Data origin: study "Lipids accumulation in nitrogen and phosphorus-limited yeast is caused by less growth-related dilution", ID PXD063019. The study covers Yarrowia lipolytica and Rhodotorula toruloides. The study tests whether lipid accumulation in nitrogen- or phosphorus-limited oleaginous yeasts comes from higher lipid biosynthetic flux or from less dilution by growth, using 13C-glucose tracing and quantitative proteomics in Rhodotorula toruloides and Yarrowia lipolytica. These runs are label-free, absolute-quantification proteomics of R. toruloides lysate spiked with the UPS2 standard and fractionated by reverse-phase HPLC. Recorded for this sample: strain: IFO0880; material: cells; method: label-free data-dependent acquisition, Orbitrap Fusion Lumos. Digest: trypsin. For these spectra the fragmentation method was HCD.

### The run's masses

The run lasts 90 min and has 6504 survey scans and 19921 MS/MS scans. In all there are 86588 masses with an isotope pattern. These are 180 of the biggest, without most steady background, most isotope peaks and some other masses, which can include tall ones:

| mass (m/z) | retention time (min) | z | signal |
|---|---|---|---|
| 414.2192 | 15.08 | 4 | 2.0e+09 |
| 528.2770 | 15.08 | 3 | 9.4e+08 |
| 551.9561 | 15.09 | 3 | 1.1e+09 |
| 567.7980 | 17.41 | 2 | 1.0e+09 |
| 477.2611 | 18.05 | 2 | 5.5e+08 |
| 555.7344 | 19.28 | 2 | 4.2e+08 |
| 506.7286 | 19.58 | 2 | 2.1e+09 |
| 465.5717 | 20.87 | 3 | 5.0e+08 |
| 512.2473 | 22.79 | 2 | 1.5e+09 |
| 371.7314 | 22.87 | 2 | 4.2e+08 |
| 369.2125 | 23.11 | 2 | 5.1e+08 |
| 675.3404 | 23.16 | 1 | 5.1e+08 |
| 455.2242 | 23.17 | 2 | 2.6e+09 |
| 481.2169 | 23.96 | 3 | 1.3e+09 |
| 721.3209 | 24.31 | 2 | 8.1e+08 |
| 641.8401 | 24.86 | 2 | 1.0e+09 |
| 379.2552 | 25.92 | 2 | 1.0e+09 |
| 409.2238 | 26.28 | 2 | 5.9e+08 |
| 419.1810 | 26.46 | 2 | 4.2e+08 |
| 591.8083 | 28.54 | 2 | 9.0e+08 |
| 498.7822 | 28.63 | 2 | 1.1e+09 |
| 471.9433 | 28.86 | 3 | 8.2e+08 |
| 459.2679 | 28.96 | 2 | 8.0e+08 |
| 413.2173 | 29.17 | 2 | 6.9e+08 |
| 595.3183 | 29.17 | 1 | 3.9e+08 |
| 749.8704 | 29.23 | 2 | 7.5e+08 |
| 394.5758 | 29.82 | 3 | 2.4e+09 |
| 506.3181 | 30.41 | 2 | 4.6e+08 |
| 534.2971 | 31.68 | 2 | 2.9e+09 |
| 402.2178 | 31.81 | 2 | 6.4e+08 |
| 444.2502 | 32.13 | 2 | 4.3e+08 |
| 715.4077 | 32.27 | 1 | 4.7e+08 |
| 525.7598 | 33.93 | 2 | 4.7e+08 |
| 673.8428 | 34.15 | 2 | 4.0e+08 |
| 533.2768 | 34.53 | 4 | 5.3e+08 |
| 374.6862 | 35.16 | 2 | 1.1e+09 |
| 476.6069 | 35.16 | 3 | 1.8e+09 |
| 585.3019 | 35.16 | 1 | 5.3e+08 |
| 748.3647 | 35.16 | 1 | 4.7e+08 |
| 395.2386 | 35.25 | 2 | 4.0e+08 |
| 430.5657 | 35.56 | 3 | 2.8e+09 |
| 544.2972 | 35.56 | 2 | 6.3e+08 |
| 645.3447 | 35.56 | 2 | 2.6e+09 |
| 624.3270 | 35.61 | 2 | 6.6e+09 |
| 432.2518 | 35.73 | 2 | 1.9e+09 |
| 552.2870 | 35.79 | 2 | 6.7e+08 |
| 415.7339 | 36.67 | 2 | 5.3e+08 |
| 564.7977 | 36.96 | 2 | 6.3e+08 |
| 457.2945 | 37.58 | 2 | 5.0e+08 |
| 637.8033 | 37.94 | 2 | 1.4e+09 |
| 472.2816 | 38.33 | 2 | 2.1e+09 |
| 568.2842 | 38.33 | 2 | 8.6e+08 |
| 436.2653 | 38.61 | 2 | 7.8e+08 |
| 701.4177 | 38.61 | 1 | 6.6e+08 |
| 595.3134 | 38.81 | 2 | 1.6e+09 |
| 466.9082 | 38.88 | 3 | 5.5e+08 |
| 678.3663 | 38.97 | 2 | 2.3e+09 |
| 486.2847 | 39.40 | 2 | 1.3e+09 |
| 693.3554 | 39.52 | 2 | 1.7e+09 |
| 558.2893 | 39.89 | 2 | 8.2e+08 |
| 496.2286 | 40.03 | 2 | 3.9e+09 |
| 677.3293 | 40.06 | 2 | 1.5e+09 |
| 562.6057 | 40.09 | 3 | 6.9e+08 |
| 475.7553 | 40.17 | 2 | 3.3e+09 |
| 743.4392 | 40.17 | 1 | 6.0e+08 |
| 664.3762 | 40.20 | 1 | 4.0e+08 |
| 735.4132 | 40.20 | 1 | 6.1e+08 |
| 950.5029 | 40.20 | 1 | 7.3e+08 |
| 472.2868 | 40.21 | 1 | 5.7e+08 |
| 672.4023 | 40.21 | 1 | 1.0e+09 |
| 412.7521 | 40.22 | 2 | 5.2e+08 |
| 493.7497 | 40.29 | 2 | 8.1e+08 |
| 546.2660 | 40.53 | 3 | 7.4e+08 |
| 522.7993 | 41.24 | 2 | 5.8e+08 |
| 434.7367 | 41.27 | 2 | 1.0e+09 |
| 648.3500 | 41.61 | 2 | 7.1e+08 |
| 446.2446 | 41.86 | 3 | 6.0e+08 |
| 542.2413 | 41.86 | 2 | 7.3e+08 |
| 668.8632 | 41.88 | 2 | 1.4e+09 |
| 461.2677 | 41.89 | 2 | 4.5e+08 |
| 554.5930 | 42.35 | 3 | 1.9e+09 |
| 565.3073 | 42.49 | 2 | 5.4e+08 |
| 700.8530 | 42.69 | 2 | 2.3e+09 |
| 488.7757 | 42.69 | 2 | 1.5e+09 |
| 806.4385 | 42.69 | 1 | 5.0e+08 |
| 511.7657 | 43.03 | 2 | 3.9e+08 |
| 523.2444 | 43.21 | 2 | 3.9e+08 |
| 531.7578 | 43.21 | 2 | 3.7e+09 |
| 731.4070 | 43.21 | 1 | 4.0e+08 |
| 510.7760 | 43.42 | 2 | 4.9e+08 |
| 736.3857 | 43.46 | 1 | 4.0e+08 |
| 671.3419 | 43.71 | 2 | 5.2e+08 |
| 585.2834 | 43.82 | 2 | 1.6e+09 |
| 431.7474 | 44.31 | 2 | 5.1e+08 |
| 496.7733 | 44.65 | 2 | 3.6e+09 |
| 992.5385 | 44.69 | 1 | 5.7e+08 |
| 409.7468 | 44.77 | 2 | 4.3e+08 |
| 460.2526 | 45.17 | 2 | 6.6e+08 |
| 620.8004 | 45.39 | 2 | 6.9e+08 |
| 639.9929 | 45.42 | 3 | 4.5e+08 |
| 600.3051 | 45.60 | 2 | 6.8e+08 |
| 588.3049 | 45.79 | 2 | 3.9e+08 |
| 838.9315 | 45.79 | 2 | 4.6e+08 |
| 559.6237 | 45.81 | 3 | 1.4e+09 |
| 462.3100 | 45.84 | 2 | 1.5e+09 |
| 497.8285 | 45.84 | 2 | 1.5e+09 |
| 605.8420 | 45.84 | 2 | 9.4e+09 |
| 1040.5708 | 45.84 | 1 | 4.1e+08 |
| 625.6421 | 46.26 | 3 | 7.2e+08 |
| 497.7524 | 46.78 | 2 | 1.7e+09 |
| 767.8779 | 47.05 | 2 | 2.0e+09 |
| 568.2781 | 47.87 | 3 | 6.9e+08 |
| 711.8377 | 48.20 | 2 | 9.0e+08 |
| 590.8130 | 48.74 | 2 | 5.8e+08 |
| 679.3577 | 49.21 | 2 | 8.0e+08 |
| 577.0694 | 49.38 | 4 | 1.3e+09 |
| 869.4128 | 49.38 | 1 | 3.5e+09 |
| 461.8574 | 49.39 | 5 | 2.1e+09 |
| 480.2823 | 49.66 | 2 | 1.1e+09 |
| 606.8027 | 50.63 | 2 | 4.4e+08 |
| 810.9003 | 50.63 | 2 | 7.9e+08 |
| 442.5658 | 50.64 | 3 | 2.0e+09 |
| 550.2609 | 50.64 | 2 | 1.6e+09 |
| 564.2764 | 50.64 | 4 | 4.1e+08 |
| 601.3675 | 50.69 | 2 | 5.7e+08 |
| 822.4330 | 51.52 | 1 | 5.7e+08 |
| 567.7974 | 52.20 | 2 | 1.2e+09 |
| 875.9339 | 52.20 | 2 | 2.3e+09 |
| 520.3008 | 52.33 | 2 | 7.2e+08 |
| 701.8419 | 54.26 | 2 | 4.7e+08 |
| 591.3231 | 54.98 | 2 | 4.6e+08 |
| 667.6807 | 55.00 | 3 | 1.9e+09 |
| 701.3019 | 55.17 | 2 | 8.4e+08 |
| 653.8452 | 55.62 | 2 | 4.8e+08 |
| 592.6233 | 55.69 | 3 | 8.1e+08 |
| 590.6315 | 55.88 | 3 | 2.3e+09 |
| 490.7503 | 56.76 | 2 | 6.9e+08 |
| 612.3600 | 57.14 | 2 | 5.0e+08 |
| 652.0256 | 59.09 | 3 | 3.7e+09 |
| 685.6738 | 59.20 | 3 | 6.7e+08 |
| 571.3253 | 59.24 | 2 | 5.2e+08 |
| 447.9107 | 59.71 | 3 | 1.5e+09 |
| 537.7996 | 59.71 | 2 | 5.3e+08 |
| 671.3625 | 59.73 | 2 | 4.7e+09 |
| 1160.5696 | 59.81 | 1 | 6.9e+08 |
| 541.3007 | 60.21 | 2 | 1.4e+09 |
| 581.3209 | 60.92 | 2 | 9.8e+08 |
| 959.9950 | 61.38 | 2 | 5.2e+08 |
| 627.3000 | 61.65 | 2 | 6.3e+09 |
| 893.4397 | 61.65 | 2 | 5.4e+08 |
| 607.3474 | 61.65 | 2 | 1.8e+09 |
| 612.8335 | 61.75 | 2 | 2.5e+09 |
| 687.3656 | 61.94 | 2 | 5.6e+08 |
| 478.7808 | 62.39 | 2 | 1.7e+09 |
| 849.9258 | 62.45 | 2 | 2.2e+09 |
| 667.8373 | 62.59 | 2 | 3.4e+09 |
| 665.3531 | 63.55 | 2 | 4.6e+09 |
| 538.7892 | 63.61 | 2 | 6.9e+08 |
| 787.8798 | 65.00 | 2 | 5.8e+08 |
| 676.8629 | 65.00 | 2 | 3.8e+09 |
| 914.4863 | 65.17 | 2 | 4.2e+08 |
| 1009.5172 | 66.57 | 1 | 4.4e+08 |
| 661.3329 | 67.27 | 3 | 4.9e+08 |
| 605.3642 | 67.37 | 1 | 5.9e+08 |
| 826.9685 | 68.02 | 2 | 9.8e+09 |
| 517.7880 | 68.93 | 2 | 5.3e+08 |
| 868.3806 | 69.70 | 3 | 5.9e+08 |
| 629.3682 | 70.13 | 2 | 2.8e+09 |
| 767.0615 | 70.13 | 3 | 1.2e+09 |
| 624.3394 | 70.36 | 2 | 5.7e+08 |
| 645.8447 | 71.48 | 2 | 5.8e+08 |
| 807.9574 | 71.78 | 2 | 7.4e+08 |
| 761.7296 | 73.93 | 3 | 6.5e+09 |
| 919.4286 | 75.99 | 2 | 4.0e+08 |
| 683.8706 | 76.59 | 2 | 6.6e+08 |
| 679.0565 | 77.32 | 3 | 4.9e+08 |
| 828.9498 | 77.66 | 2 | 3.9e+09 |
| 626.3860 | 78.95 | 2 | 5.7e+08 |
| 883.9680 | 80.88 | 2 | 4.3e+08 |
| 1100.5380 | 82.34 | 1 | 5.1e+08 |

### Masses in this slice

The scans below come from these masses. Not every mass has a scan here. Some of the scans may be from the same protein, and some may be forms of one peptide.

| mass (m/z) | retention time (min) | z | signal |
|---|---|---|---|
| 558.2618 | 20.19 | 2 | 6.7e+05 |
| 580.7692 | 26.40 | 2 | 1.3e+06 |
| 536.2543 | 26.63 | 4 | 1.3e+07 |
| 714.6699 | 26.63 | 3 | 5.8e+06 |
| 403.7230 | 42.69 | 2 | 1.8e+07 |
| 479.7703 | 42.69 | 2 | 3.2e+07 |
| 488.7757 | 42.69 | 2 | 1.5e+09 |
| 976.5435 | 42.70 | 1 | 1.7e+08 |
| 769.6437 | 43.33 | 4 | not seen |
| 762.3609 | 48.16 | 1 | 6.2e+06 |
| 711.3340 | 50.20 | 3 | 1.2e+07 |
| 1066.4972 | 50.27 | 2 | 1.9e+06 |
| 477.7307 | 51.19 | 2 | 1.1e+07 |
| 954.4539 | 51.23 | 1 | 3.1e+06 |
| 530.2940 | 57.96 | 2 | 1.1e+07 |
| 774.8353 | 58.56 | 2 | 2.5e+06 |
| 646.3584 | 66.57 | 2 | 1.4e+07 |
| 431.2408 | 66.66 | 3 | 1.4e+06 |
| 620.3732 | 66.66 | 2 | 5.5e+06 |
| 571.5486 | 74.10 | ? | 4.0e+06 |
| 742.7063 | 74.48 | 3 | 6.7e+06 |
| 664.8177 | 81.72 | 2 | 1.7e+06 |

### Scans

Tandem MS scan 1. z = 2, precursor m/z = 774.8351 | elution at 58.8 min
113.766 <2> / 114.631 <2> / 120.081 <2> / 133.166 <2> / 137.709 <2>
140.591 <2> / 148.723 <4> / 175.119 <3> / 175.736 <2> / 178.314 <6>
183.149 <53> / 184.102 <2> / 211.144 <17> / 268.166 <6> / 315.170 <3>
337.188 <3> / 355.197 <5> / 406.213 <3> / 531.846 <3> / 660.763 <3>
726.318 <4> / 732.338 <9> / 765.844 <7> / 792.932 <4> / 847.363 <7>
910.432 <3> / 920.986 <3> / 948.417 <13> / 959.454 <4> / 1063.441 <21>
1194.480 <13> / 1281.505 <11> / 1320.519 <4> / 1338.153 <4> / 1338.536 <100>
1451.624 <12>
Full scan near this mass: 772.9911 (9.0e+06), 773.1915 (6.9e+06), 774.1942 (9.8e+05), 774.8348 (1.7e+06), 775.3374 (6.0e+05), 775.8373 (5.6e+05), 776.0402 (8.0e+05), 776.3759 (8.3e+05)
Peptide matches:
- PIGSMDTDC(nem)LSER (high, 99%)
Peak assignments: 1338.536 is y11; 183.149 is a2; 1063.441 is y8; 211.144 is b2; 1194.480 is y9; 948.417 is y7; 1451.624 is y12; 1281.505 is y10; 732.338 is y5; 765.844 is p-H2O++; 847.363 is y6; 268.166 is b3; 355.197 is b4; 1320.519 is y11-H2O; 726.318 is y12++; 337.188 is b4-H2O; 660.763 is y11-H2O++; 175.119 is y1

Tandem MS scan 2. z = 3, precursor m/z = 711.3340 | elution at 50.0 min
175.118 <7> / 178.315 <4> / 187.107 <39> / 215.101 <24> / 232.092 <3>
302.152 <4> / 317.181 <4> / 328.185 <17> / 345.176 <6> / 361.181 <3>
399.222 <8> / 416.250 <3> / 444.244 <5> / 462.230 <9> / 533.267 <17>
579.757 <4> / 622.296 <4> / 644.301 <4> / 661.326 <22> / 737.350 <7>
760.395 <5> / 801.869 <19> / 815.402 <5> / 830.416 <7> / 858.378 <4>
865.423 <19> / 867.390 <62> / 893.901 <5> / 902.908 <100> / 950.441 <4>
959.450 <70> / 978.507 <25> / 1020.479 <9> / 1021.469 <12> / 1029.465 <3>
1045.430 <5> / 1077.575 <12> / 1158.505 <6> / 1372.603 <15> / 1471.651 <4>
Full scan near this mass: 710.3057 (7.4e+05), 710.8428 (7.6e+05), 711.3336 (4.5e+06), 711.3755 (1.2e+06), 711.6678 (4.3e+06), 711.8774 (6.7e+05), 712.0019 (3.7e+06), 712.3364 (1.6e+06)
Peptide matches:
- DVLAMERPSEDEVQATADR (high, 99%)
Peak assignments: 902.908 is y16++; 959.450 is y17++; 867.390 is y15++; 187.107 is a2; 215.101 is b2; 661.326 is y6; 801.869 is y14++; 328.185 is b3; 533.267 is y5; 1372.603 is b12; 462.230 is y4; 399.222 is b4; 175.118 is y1; 737.350 is y13++; 760.395 is y7; 893.901 is y16-H2O++; 815.402 is b7; 644.301 is y6-NH3; 858.378 is y15-H2O++; 950.441 is y17-H2O++; 361.181 is y3

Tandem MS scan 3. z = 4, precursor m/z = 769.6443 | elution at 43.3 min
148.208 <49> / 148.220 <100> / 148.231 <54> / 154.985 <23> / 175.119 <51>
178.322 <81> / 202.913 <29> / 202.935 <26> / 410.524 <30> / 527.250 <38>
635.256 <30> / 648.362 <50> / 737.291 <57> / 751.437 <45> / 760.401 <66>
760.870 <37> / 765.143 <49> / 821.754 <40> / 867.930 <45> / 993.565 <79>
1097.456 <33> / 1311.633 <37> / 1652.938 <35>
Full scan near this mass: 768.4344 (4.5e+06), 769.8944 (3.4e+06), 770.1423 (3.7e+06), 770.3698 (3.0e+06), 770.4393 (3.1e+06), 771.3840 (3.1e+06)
Peptide matches: unknown

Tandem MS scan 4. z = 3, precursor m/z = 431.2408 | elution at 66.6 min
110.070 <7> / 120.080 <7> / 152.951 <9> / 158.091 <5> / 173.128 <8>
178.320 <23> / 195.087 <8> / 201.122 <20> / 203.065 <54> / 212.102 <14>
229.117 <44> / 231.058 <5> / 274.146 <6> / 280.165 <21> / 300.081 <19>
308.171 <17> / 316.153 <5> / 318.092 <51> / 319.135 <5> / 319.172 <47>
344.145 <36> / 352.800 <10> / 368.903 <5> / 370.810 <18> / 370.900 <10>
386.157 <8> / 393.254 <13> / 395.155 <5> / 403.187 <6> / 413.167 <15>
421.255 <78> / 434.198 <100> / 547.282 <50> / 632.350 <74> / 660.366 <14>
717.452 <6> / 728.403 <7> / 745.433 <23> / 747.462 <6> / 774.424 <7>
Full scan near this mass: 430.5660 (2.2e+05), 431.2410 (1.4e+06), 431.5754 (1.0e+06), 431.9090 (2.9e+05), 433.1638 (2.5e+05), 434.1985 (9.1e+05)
Peptide matches:
- HGLIPNLLDSGR (high, 99%)
Peak assignments: 434.198 is y4; 421.255 is b4; 632.350 is b6; 203.065 is int DS; 547.282 is y5; 319.172 is y3; 229.117 is int LD; 745.433 is b7; 201.122 is int LD-CO; 308.171 is b3; 660.366 is y6; 212.102 is int PN; 195.087 is b2; 110.070 is imm(H); 728.403 is b7-NH3; 274.146 is y5++; 158.091 is y1-NH3; 316.153 is int LDS

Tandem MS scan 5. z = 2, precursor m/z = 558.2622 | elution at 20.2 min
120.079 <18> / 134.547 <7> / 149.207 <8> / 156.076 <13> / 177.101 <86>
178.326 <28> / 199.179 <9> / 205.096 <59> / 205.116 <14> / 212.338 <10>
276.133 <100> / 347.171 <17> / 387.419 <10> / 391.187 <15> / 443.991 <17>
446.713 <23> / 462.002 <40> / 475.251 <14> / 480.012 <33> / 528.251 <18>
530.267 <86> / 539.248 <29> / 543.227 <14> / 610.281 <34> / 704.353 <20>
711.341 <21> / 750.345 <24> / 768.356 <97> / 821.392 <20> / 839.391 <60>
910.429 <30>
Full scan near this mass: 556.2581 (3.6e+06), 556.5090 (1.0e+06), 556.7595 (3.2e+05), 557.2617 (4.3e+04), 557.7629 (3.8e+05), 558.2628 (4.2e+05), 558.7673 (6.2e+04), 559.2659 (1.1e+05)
Peptide matches:
- GFAAGTASGM(ox)TK isolated at M+1 (high, 99%)
Peak assignments: 276.133 is b3; 768.356 is y8; 177.101 is a2; 839.391 is y9; 205.096 is b2; 610.281 is y6; 910.429 is y10; 539.248 is y5; 750.345 is y8-H2O; 446.713 is y10-H2O++; 711.341 is y7; 821.392 is y9-H2O; 704.353 is y8-CH4SO; 120.079 is imm(F); 347.171 is b4; 475.251 is y5-CH4SO

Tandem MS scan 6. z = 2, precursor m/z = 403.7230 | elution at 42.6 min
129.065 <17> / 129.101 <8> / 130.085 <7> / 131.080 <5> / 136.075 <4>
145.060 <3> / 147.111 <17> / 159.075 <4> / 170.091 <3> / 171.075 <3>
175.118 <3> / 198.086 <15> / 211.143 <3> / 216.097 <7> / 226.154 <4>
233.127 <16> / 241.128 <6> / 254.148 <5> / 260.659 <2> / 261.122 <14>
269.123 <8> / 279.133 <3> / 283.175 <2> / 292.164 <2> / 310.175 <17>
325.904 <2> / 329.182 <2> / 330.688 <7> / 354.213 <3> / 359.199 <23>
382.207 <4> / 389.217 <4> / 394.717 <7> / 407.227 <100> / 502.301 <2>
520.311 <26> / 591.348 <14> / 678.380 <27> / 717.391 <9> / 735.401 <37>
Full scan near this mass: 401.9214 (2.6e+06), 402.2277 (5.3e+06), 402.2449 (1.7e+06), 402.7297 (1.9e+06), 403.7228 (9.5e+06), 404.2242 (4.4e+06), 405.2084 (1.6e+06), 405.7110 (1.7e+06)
Peptide matches:
- AGSALPYK (high, 99%)
Peak assignments: 407.227 is y3; 735.401 is y7; 678.380 is y6; 520.311 is y4; 359.199 is y7-H2O++; 147.111 is y1; 129.065 is b2; 310.175 is y2; 233.127 is int PY-CO; 198.086 is b3-H2O; 591.348 is y5; 261.122 is int PY; 717.391 is y7-H2O; 269.123 is b4-H2O; 129.101 is y1-H2O; 330.688 is y6-H2O++; 216.097 is b3; 130.085 is y1-NH3; 394.717 is p-H2O++; 131.080 is int SA-CO; 382.207 is b5-H2O; 389.217 is y3-H2O; 159.075 is int SA; 136.075 is imm(Y); 211.143 is int LP; 145.060 is int GS; 260.659 is y4++; 502.301 is y4-H2O; 329.182 is int GSAL; 292.164 is y2-H2O

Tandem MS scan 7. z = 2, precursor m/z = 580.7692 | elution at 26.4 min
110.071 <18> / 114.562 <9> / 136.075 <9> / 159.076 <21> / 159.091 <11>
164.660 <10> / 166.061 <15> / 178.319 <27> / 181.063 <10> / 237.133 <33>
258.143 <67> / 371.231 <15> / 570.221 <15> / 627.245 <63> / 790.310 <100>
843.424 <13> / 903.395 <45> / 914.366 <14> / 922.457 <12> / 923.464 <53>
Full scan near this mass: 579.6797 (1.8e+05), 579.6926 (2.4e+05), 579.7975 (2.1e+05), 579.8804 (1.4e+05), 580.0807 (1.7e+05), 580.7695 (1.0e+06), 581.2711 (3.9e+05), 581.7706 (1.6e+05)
Peptide matches:
- TGVIYGGNEHN (high, 99%)
Peak assignments: 790.310 is y7; 258.143 is b3; 627.245 is y6; 903.395 is y8; 159.076 is b2; 110.071 is imm(H); 570.221 is y5; 371.231 is b4; 136.075 is imm(Y)

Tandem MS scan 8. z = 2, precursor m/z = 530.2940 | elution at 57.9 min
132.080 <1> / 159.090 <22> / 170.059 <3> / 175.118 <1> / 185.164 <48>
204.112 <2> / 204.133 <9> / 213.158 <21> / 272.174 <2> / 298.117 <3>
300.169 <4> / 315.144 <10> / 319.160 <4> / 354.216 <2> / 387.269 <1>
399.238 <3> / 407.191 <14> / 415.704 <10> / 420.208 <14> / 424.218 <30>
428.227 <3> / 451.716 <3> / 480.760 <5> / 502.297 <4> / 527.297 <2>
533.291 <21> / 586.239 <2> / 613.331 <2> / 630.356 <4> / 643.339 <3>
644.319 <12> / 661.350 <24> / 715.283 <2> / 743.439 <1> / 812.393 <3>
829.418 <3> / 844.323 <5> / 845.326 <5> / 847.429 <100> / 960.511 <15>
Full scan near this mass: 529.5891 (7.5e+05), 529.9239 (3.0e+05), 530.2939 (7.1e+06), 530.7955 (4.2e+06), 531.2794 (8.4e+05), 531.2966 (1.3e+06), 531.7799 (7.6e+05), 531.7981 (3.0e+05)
Peptide matches:
- VLWQITDGK (high, 99%)
Peak assignments: 847.429 is y7; 185.164 is a2; 424.218 is y7++; 661.350 is y6; 159.090 is imm(W); 533.291 is y5; 213.158 is b2; 960.511 is y8; 420.208 is y4; 644.319 is y6-NH3; 415.704 is y7-NH3++; 315.144 is int WQ; 204.133 is y2; 480.760 is y8++; 319.160 is y3; 300.169 is int LW; 643.339 is y6-H2O; 428.227 is int LWQ; 399.238 is b3; 829.418 is y7-H2O; 527.297 is b4; 272.174 is int LW-CO
Probably mixed in: RSNC(nem)EELQDVLR (3+), giving 175.118 is y1; 387.269 is y3; 502.297 is y4; 586.239 is b4; 630.356 is y5; 715.283 is b5; 743.439 is y6; 844.323 is b6

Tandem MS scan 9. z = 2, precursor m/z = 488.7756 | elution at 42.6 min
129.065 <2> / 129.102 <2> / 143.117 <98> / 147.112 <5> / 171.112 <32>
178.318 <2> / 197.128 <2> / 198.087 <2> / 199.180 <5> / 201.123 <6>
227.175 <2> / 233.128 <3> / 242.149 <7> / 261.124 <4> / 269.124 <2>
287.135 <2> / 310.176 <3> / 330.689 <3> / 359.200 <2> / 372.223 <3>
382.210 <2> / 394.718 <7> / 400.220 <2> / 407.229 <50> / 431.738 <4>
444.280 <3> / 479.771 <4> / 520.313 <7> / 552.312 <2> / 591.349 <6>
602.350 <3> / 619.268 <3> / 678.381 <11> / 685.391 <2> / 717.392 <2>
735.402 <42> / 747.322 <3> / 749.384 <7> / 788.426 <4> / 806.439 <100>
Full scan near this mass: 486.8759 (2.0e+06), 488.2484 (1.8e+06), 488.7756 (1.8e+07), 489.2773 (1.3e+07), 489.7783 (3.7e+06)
Compared with scan 6, the neutral mass is about 170.11 Da heavier. The two peak together, so the shorter may have broken off the longer in the ion source. Recurring here: that scan's y1, y2, y3, y4, y5, y6 and y7.
Peptide matches:
- GIAGSALPYK (high, 99%)
Peak assignments: 806.439 is y8; 143.117 is a2; 407.229 is y3; 735.402 is y7; 171.112 is b2; 678.381 is y6; 242.149 is b3; 520.313 is y4; 394.718 is y8-H2O++; 591.349 is y5; 147.112 is y1; 788.426 is y8-H2O; 261.124 is int PY; 479.771 is p-H2O++; 330.689 is y6-H2O++; 310.176 is y2; 233.128 is int PY-CO; 287.135 is int AGSA; 717.392 is y7-H2O; 129.102 is y1-H2O; 129.065 is int AG; 552.312 is b7-H2O; 359.200 is y7-H2O++

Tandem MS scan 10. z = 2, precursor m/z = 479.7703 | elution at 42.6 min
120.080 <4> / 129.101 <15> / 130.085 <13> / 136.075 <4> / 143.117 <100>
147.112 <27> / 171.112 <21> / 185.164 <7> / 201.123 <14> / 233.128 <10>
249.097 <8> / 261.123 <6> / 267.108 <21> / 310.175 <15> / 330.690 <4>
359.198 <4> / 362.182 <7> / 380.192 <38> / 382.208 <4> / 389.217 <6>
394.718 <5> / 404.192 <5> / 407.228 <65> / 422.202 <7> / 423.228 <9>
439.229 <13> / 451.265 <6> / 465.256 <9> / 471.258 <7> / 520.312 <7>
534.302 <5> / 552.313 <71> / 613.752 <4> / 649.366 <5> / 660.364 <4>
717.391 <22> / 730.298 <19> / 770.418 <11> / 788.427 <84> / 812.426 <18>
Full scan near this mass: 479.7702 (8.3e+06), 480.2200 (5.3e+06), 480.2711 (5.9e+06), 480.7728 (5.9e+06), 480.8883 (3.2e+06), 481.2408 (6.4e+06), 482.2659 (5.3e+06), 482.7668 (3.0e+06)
Against scan 9, the neutral mass is about 18.01 Da lighter. The peaks in common include that scan's b2, y1, y2, y3 and y4. Moved by the same mass: scan 9's y6 to 660.364, y7 to 717.391, y8 to 788.427.
Peptide matches:
- GIAGS(-h2o)ALPYK (fairly high, 85%)
Peak assignments: 143.117 is a2; 788.427 is y8; 552.313 is b7; 407.228 is y3; 147.112 is y1; 717.391 is y7; 171.112 is b2; 812.426 is b9; 310.175 is y2; 129.101 is y1-H2O; 130.085 is y1-NH3; 439.229 is b6; 770.418 is y8-H2O; 233.128 is int PY-CO; 520.312 is y4; 471.258 is p-NH3++; 261.123 is int PY; 451.265 is y9++; 389.217 is y3-H2O; 394.718 is y8++; 649.366 is b8; 534.302 is b7-H2O; 359.198 is y7++; 660.364 is y6; 330.690 is y6++; 136.075 is imm(Y)

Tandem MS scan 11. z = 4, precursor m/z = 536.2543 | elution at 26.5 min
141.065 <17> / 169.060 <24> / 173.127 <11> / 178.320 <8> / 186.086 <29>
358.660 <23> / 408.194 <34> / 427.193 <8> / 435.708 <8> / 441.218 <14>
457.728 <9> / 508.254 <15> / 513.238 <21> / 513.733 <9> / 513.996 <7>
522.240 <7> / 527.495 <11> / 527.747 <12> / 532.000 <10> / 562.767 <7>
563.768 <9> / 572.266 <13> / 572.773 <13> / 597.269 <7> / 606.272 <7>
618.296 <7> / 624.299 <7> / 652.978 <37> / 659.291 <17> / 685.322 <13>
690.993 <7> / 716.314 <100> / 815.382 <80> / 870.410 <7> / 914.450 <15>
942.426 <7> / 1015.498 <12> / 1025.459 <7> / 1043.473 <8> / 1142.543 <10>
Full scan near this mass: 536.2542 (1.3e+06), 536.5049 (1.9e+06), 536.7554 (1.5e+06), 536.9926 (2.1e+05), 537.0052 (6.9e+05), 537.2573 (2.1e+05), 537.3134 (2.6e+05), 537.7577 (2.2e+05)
Peptide matches:
- ANSTRPNEQETVVGSMHER (high, 99%)
Peak assignments: 716.314 is y6; 815.382 is y7; 652.978 is y17+++; 408.194 is y7++; 186.086 is b2; 169.060 is b2-NH3; 358.660 is y6++; 513.238 is b5-NH3; 659.291 is y5; 914.450 is y8; 508.254 is y9++; 441.218 is y3; 572.773 is y10++; 572.266 is y4; 1015.498 is y9; 532.000 is p-NH3++++; 563.768 is y10-H2O++; 457.728 is y8++; 435.708 is b8++; 427.193 is b8-NH3++; 870.410 is b8; 690.993 is y18+++; 606.272 is b11-NH3++

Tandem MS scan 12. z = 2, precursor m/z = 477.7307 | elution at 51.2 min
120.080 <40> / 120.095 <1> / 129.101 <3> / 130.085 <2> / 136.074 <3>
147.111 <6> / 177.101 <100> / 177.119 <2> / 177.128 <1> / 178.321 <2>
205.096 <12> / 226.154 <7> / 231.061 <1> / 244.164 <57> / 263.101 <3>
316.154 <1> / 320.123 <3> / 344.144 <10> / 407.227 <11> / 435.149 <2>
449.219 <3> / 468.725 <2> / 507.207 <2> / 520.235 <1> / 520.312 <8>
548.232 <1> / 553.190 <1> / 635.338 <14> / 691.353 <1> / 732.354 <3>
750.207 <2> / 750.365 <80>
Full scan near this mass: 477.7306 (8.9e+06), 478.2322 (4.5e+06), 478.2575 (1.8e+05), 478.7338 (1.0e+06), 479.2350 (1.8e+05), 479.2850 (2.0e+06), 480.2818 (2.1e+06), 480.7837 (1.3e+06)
Peptide matches:
- GFDDLYPK (high, 99%)
Peak assignments: 177.101 is a2; 750.365 is y6; 244.164 is y2; 120.080 is imm(F); 635.338 is y5; 205.096 is b2; 407.227 is y3; 344.144 is int DDL; 520.312 is y4; 226.154 is y2-H2O; 147.111 is y1; 136.074 is imm(Y); 263.101 is int FD; 320.123 is b3; 449.219 is y7++; 129.101 is y1-H2O; 732.354 is y6-H2O; 468.725 is p-H2O++; 130.085 is y1-NH3; 435.149 is b4; 507.207 is int DDLY; 231.061 is int DD; 548.232 is b5; 520.235 is a5

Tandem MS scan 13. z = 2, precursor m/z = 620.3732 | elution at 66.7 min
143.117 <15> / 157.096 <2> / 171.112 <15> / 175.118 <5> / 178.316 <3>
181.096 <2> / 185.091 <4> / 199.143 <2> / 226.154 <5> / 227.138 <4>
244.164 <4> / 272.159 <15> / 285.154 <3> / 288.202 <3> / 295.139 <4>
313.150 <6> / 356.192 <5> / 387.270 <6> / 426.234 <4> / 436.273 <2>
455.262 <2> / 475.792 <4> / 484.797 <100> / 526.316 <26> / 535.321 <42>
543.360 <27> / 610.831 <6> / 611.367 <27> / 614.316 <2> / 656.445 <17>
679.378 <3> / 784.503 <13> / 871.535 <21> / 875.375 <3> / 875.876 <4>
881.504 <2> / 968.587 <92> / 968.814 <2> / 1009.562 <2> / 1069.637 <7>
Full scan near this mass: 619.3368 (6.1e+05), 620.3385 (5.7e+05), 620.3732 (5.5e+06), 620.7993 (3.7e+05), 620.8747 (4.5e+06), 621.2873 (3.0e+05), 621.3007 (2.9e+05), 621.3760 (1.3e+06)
Peptide matches:
- GLTPSQIGVVLR (high, 99%)
Peak assignments: 484.797 is y9++; 968.587 is y9; 535.321 is y10++; 543.360 is y5; 611.367 is p-H2O++; 526.316 is y10-H2O++; 871.535 is y8; 656.445 is y6; 272.159 is b3; 171.112 is b2; 143.117 is a2; 784.503 is y7; 1069.637 is y10; 387.270 is y3; 313.150 is int PSQ; 175.118 is y1; 475.792 is y9-H2O++; 185.091 is int PS; 426.234 is int PSQI; 244.164 is a3; 295.139 is int PSQ-H2O; 288.202 is y2; 679.378 is b7-H2O; 157.096 is int GV; 436.273 is y8++; 199.143 is int VV

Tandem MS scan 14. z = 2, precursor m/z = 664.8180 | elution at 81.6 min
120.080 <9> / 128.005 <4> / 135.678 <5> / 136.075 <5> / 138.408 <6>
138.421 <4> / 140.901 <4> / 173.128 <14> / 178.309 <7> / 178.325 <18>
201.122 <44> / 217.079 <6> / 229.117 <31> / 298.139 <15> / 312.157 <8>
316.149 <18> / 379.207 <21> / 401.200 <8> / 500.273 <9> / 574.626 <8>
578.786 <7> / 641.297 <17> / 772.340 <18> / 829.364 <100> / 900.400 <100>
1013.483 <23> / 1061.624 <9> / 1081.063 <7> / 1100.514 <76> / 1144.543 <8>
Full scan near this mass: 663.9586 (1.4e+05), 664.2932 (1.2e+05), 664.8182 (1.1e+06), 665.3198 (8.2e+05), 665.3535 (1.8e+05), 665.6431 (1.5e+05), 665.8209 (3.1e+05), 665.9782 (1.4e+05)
Peptide matches:
- VESLAGMFDGFR (high, 99%)
Peak assignments: 900.400 is y8; 829.364 is y7; 1100.514 is y10; 201.122 is a2; 229.117 is b2; 1013.483 is y9; 379.207 is y3; 316.149 is b3; 772.340 is y6; 641.297 is y5; 298.139 is b3-H2O; 500.273 is b5; 120.080 is imm(F); 401.200 is int ESLA; 217.079 is int ES

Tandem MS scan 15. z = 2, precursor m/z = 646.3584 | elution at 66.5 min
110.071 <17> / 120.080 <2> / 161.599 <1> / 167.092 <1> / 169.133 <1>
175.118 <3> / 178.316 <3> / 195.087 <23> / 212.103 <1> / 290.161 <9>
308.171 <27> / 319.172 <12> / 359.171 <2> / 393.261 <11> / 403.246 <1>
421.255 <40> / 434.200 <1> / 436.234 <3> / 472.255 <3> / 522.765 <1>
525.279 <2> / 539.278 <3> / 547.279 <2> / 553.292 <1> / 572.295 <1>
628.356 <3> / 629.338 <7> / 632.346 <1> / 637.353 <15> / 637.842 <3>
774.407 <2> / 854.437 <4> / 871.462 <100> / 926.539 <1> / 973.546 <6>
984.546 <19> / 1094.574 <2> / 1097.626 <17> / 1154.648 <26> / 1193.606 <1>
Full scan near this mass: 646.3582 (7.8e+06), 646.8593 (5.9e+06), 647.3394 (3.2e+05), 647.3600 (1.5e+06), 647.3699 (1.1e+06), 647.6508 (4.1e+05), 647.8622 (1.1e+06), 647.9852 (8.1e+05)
Same neutral mass as scan 4, in a different charge state and at about the same time. Shared peaks include that scan's b2, b3, b4, b6, y3, y4 and y5.
Peptide matches:
- HGLIPNLLDSGR (high, 99%)
Peak assignments: 871.462 is y8; 421.255 is b4; 308.171 is b3; 1154.648 is y11; 195.087 is b2; 984.546 is y9; 1097.626 is y10; 110.071 is imm(H); 637.353 is p-H2O++; 319.172 is y3; 393.261 is a4; 290.161 is b3-H2O; 973.546 is b9; 854.437 is y8-NH3; 436.234 is y8++; 175.118 is y1; 637.842 is p-NH3++; 774.407 is y7; 547.279 is y5; 632.346 is b6; 167.092 is a2; 212.103 is int PN; 434.200 is y4; 403.246 is b4-H2O

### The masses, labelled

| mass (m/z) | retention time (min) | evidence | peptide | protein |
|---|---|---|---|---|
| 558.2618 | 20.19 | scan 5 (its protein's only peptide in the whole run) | GFAAGTASGM(ox)TK isolated at M+1 | BY PROTMAP: gi|472580548|gb|EMS18340.1| mitochondrial carrier protein [Rhodosporidium toruloides NP11] gi|647401884|emb|CDR48239.1| RHTO0S16e04258g1_1 [Rhodosporidium toruloides] (A0A0K3CMX3) (rests on one peptide) |
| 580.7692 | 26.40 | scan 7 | TGVIYGGNEHN | Glycogen debranching enzyme (A0A0K3C9R9) |
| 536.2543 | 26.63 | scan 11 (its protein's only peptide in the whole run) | ANSTRPNEQETVVGSMHER | Uncharacterized protein (A0A2T0A0T6) (rests on one peptide) |
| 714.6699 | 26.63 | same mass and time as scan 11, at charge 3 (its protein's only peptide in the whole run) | ANSTRPNEQETVVGSMHER | Uncharacterized protein (A0A2T0A0T6) (rests on one peptide) |
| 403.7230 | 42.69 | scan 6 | AGSALPYK | 40S ribosomal protein S13, variant (A0A061BLG3) |
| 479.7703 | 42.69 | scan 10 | GIAGS(-h2o)ALPYK | 40S ribosomal protein S13, variant (A0A061BLG3) |
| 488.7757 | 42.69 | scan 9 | GIAGSALPYK | 40S ribosomal protein S13, variant (A0A061BLG3) |
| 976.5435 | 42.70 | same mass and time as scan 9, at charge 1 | GIAGSALPYK | 40S ribosomal protein S13, variant (A0A061BLG3) |
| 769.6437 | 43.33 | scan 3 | no label | - |
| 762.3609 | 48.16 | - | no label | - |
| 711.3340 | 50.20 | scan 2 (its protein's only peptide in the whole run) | DVLAMERPSEDEVQATADR | Pre-mRNA-processing protein 45 (A0A511KKT8) (rests on one peptide) |
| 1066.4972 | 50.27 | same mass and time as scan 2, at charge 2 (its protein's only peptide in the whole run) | DVLAMERPSEDEVQATADR | Pre-mRNA-processing protein 45 (A0A511KKT8) (rests on one peptide) |
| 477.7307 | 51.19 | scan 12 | GFDDLYPK | Glycogen debranching enzyme (A0A0K3C9R9) |
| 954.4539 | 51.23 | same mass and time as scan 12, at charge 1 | GFDDLYPK | Glycogen debranching enzyme (A0A0K3C9R9) |
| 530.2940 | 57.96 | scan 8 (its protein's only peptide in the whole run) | VLWQITDGK | Vacuolar sorting protein VPS24 (A0A511KAW8) (rests on one peptide) |
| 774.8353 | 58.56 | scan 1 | PIGSMDTDC(nem)LSER | Glycogen debranching enzyme (A0A0K3C9R9) |
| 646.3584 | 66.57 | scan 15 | HGLIPNLLDSGR | Glycogen debranching enzyme (A0A0K3C9R9) |
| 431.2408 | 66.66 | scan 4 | HGLIPNLLDSGR | Glycogen debranching enzyme (A0A0K3C9R9) |
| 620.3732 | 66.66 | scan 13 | GLTPSQIGVVLR | 40S ribosomal protein S13, variant (A0A061BLG3) |
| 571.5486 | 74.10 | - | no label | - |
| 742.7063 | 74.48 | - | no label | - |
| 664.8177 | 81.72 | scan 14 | VESLAGMFDGFR | Glycogen debranching enzyme (A0A0K3C9R9) |

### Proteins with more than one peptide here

- Scans 1, 4, 7, 12, 14 and 15: 5 peptides of Glycogen debranching enzyme (FGENESH: predicted gene_2.643, A0A0K3C9R9). These scans cover residues 601-612, 689-701, 765-772, 1178-1189 and 1294-1304 of its 1598 residues.
- Scans 6, 9, 10 and 13: 3 peptides of 40S ribosomal protein S13, variant (AAT19DRAFT_11141, A0A061BLG3). These scans cover residues 10-19 and 44-55 of its 151 residues.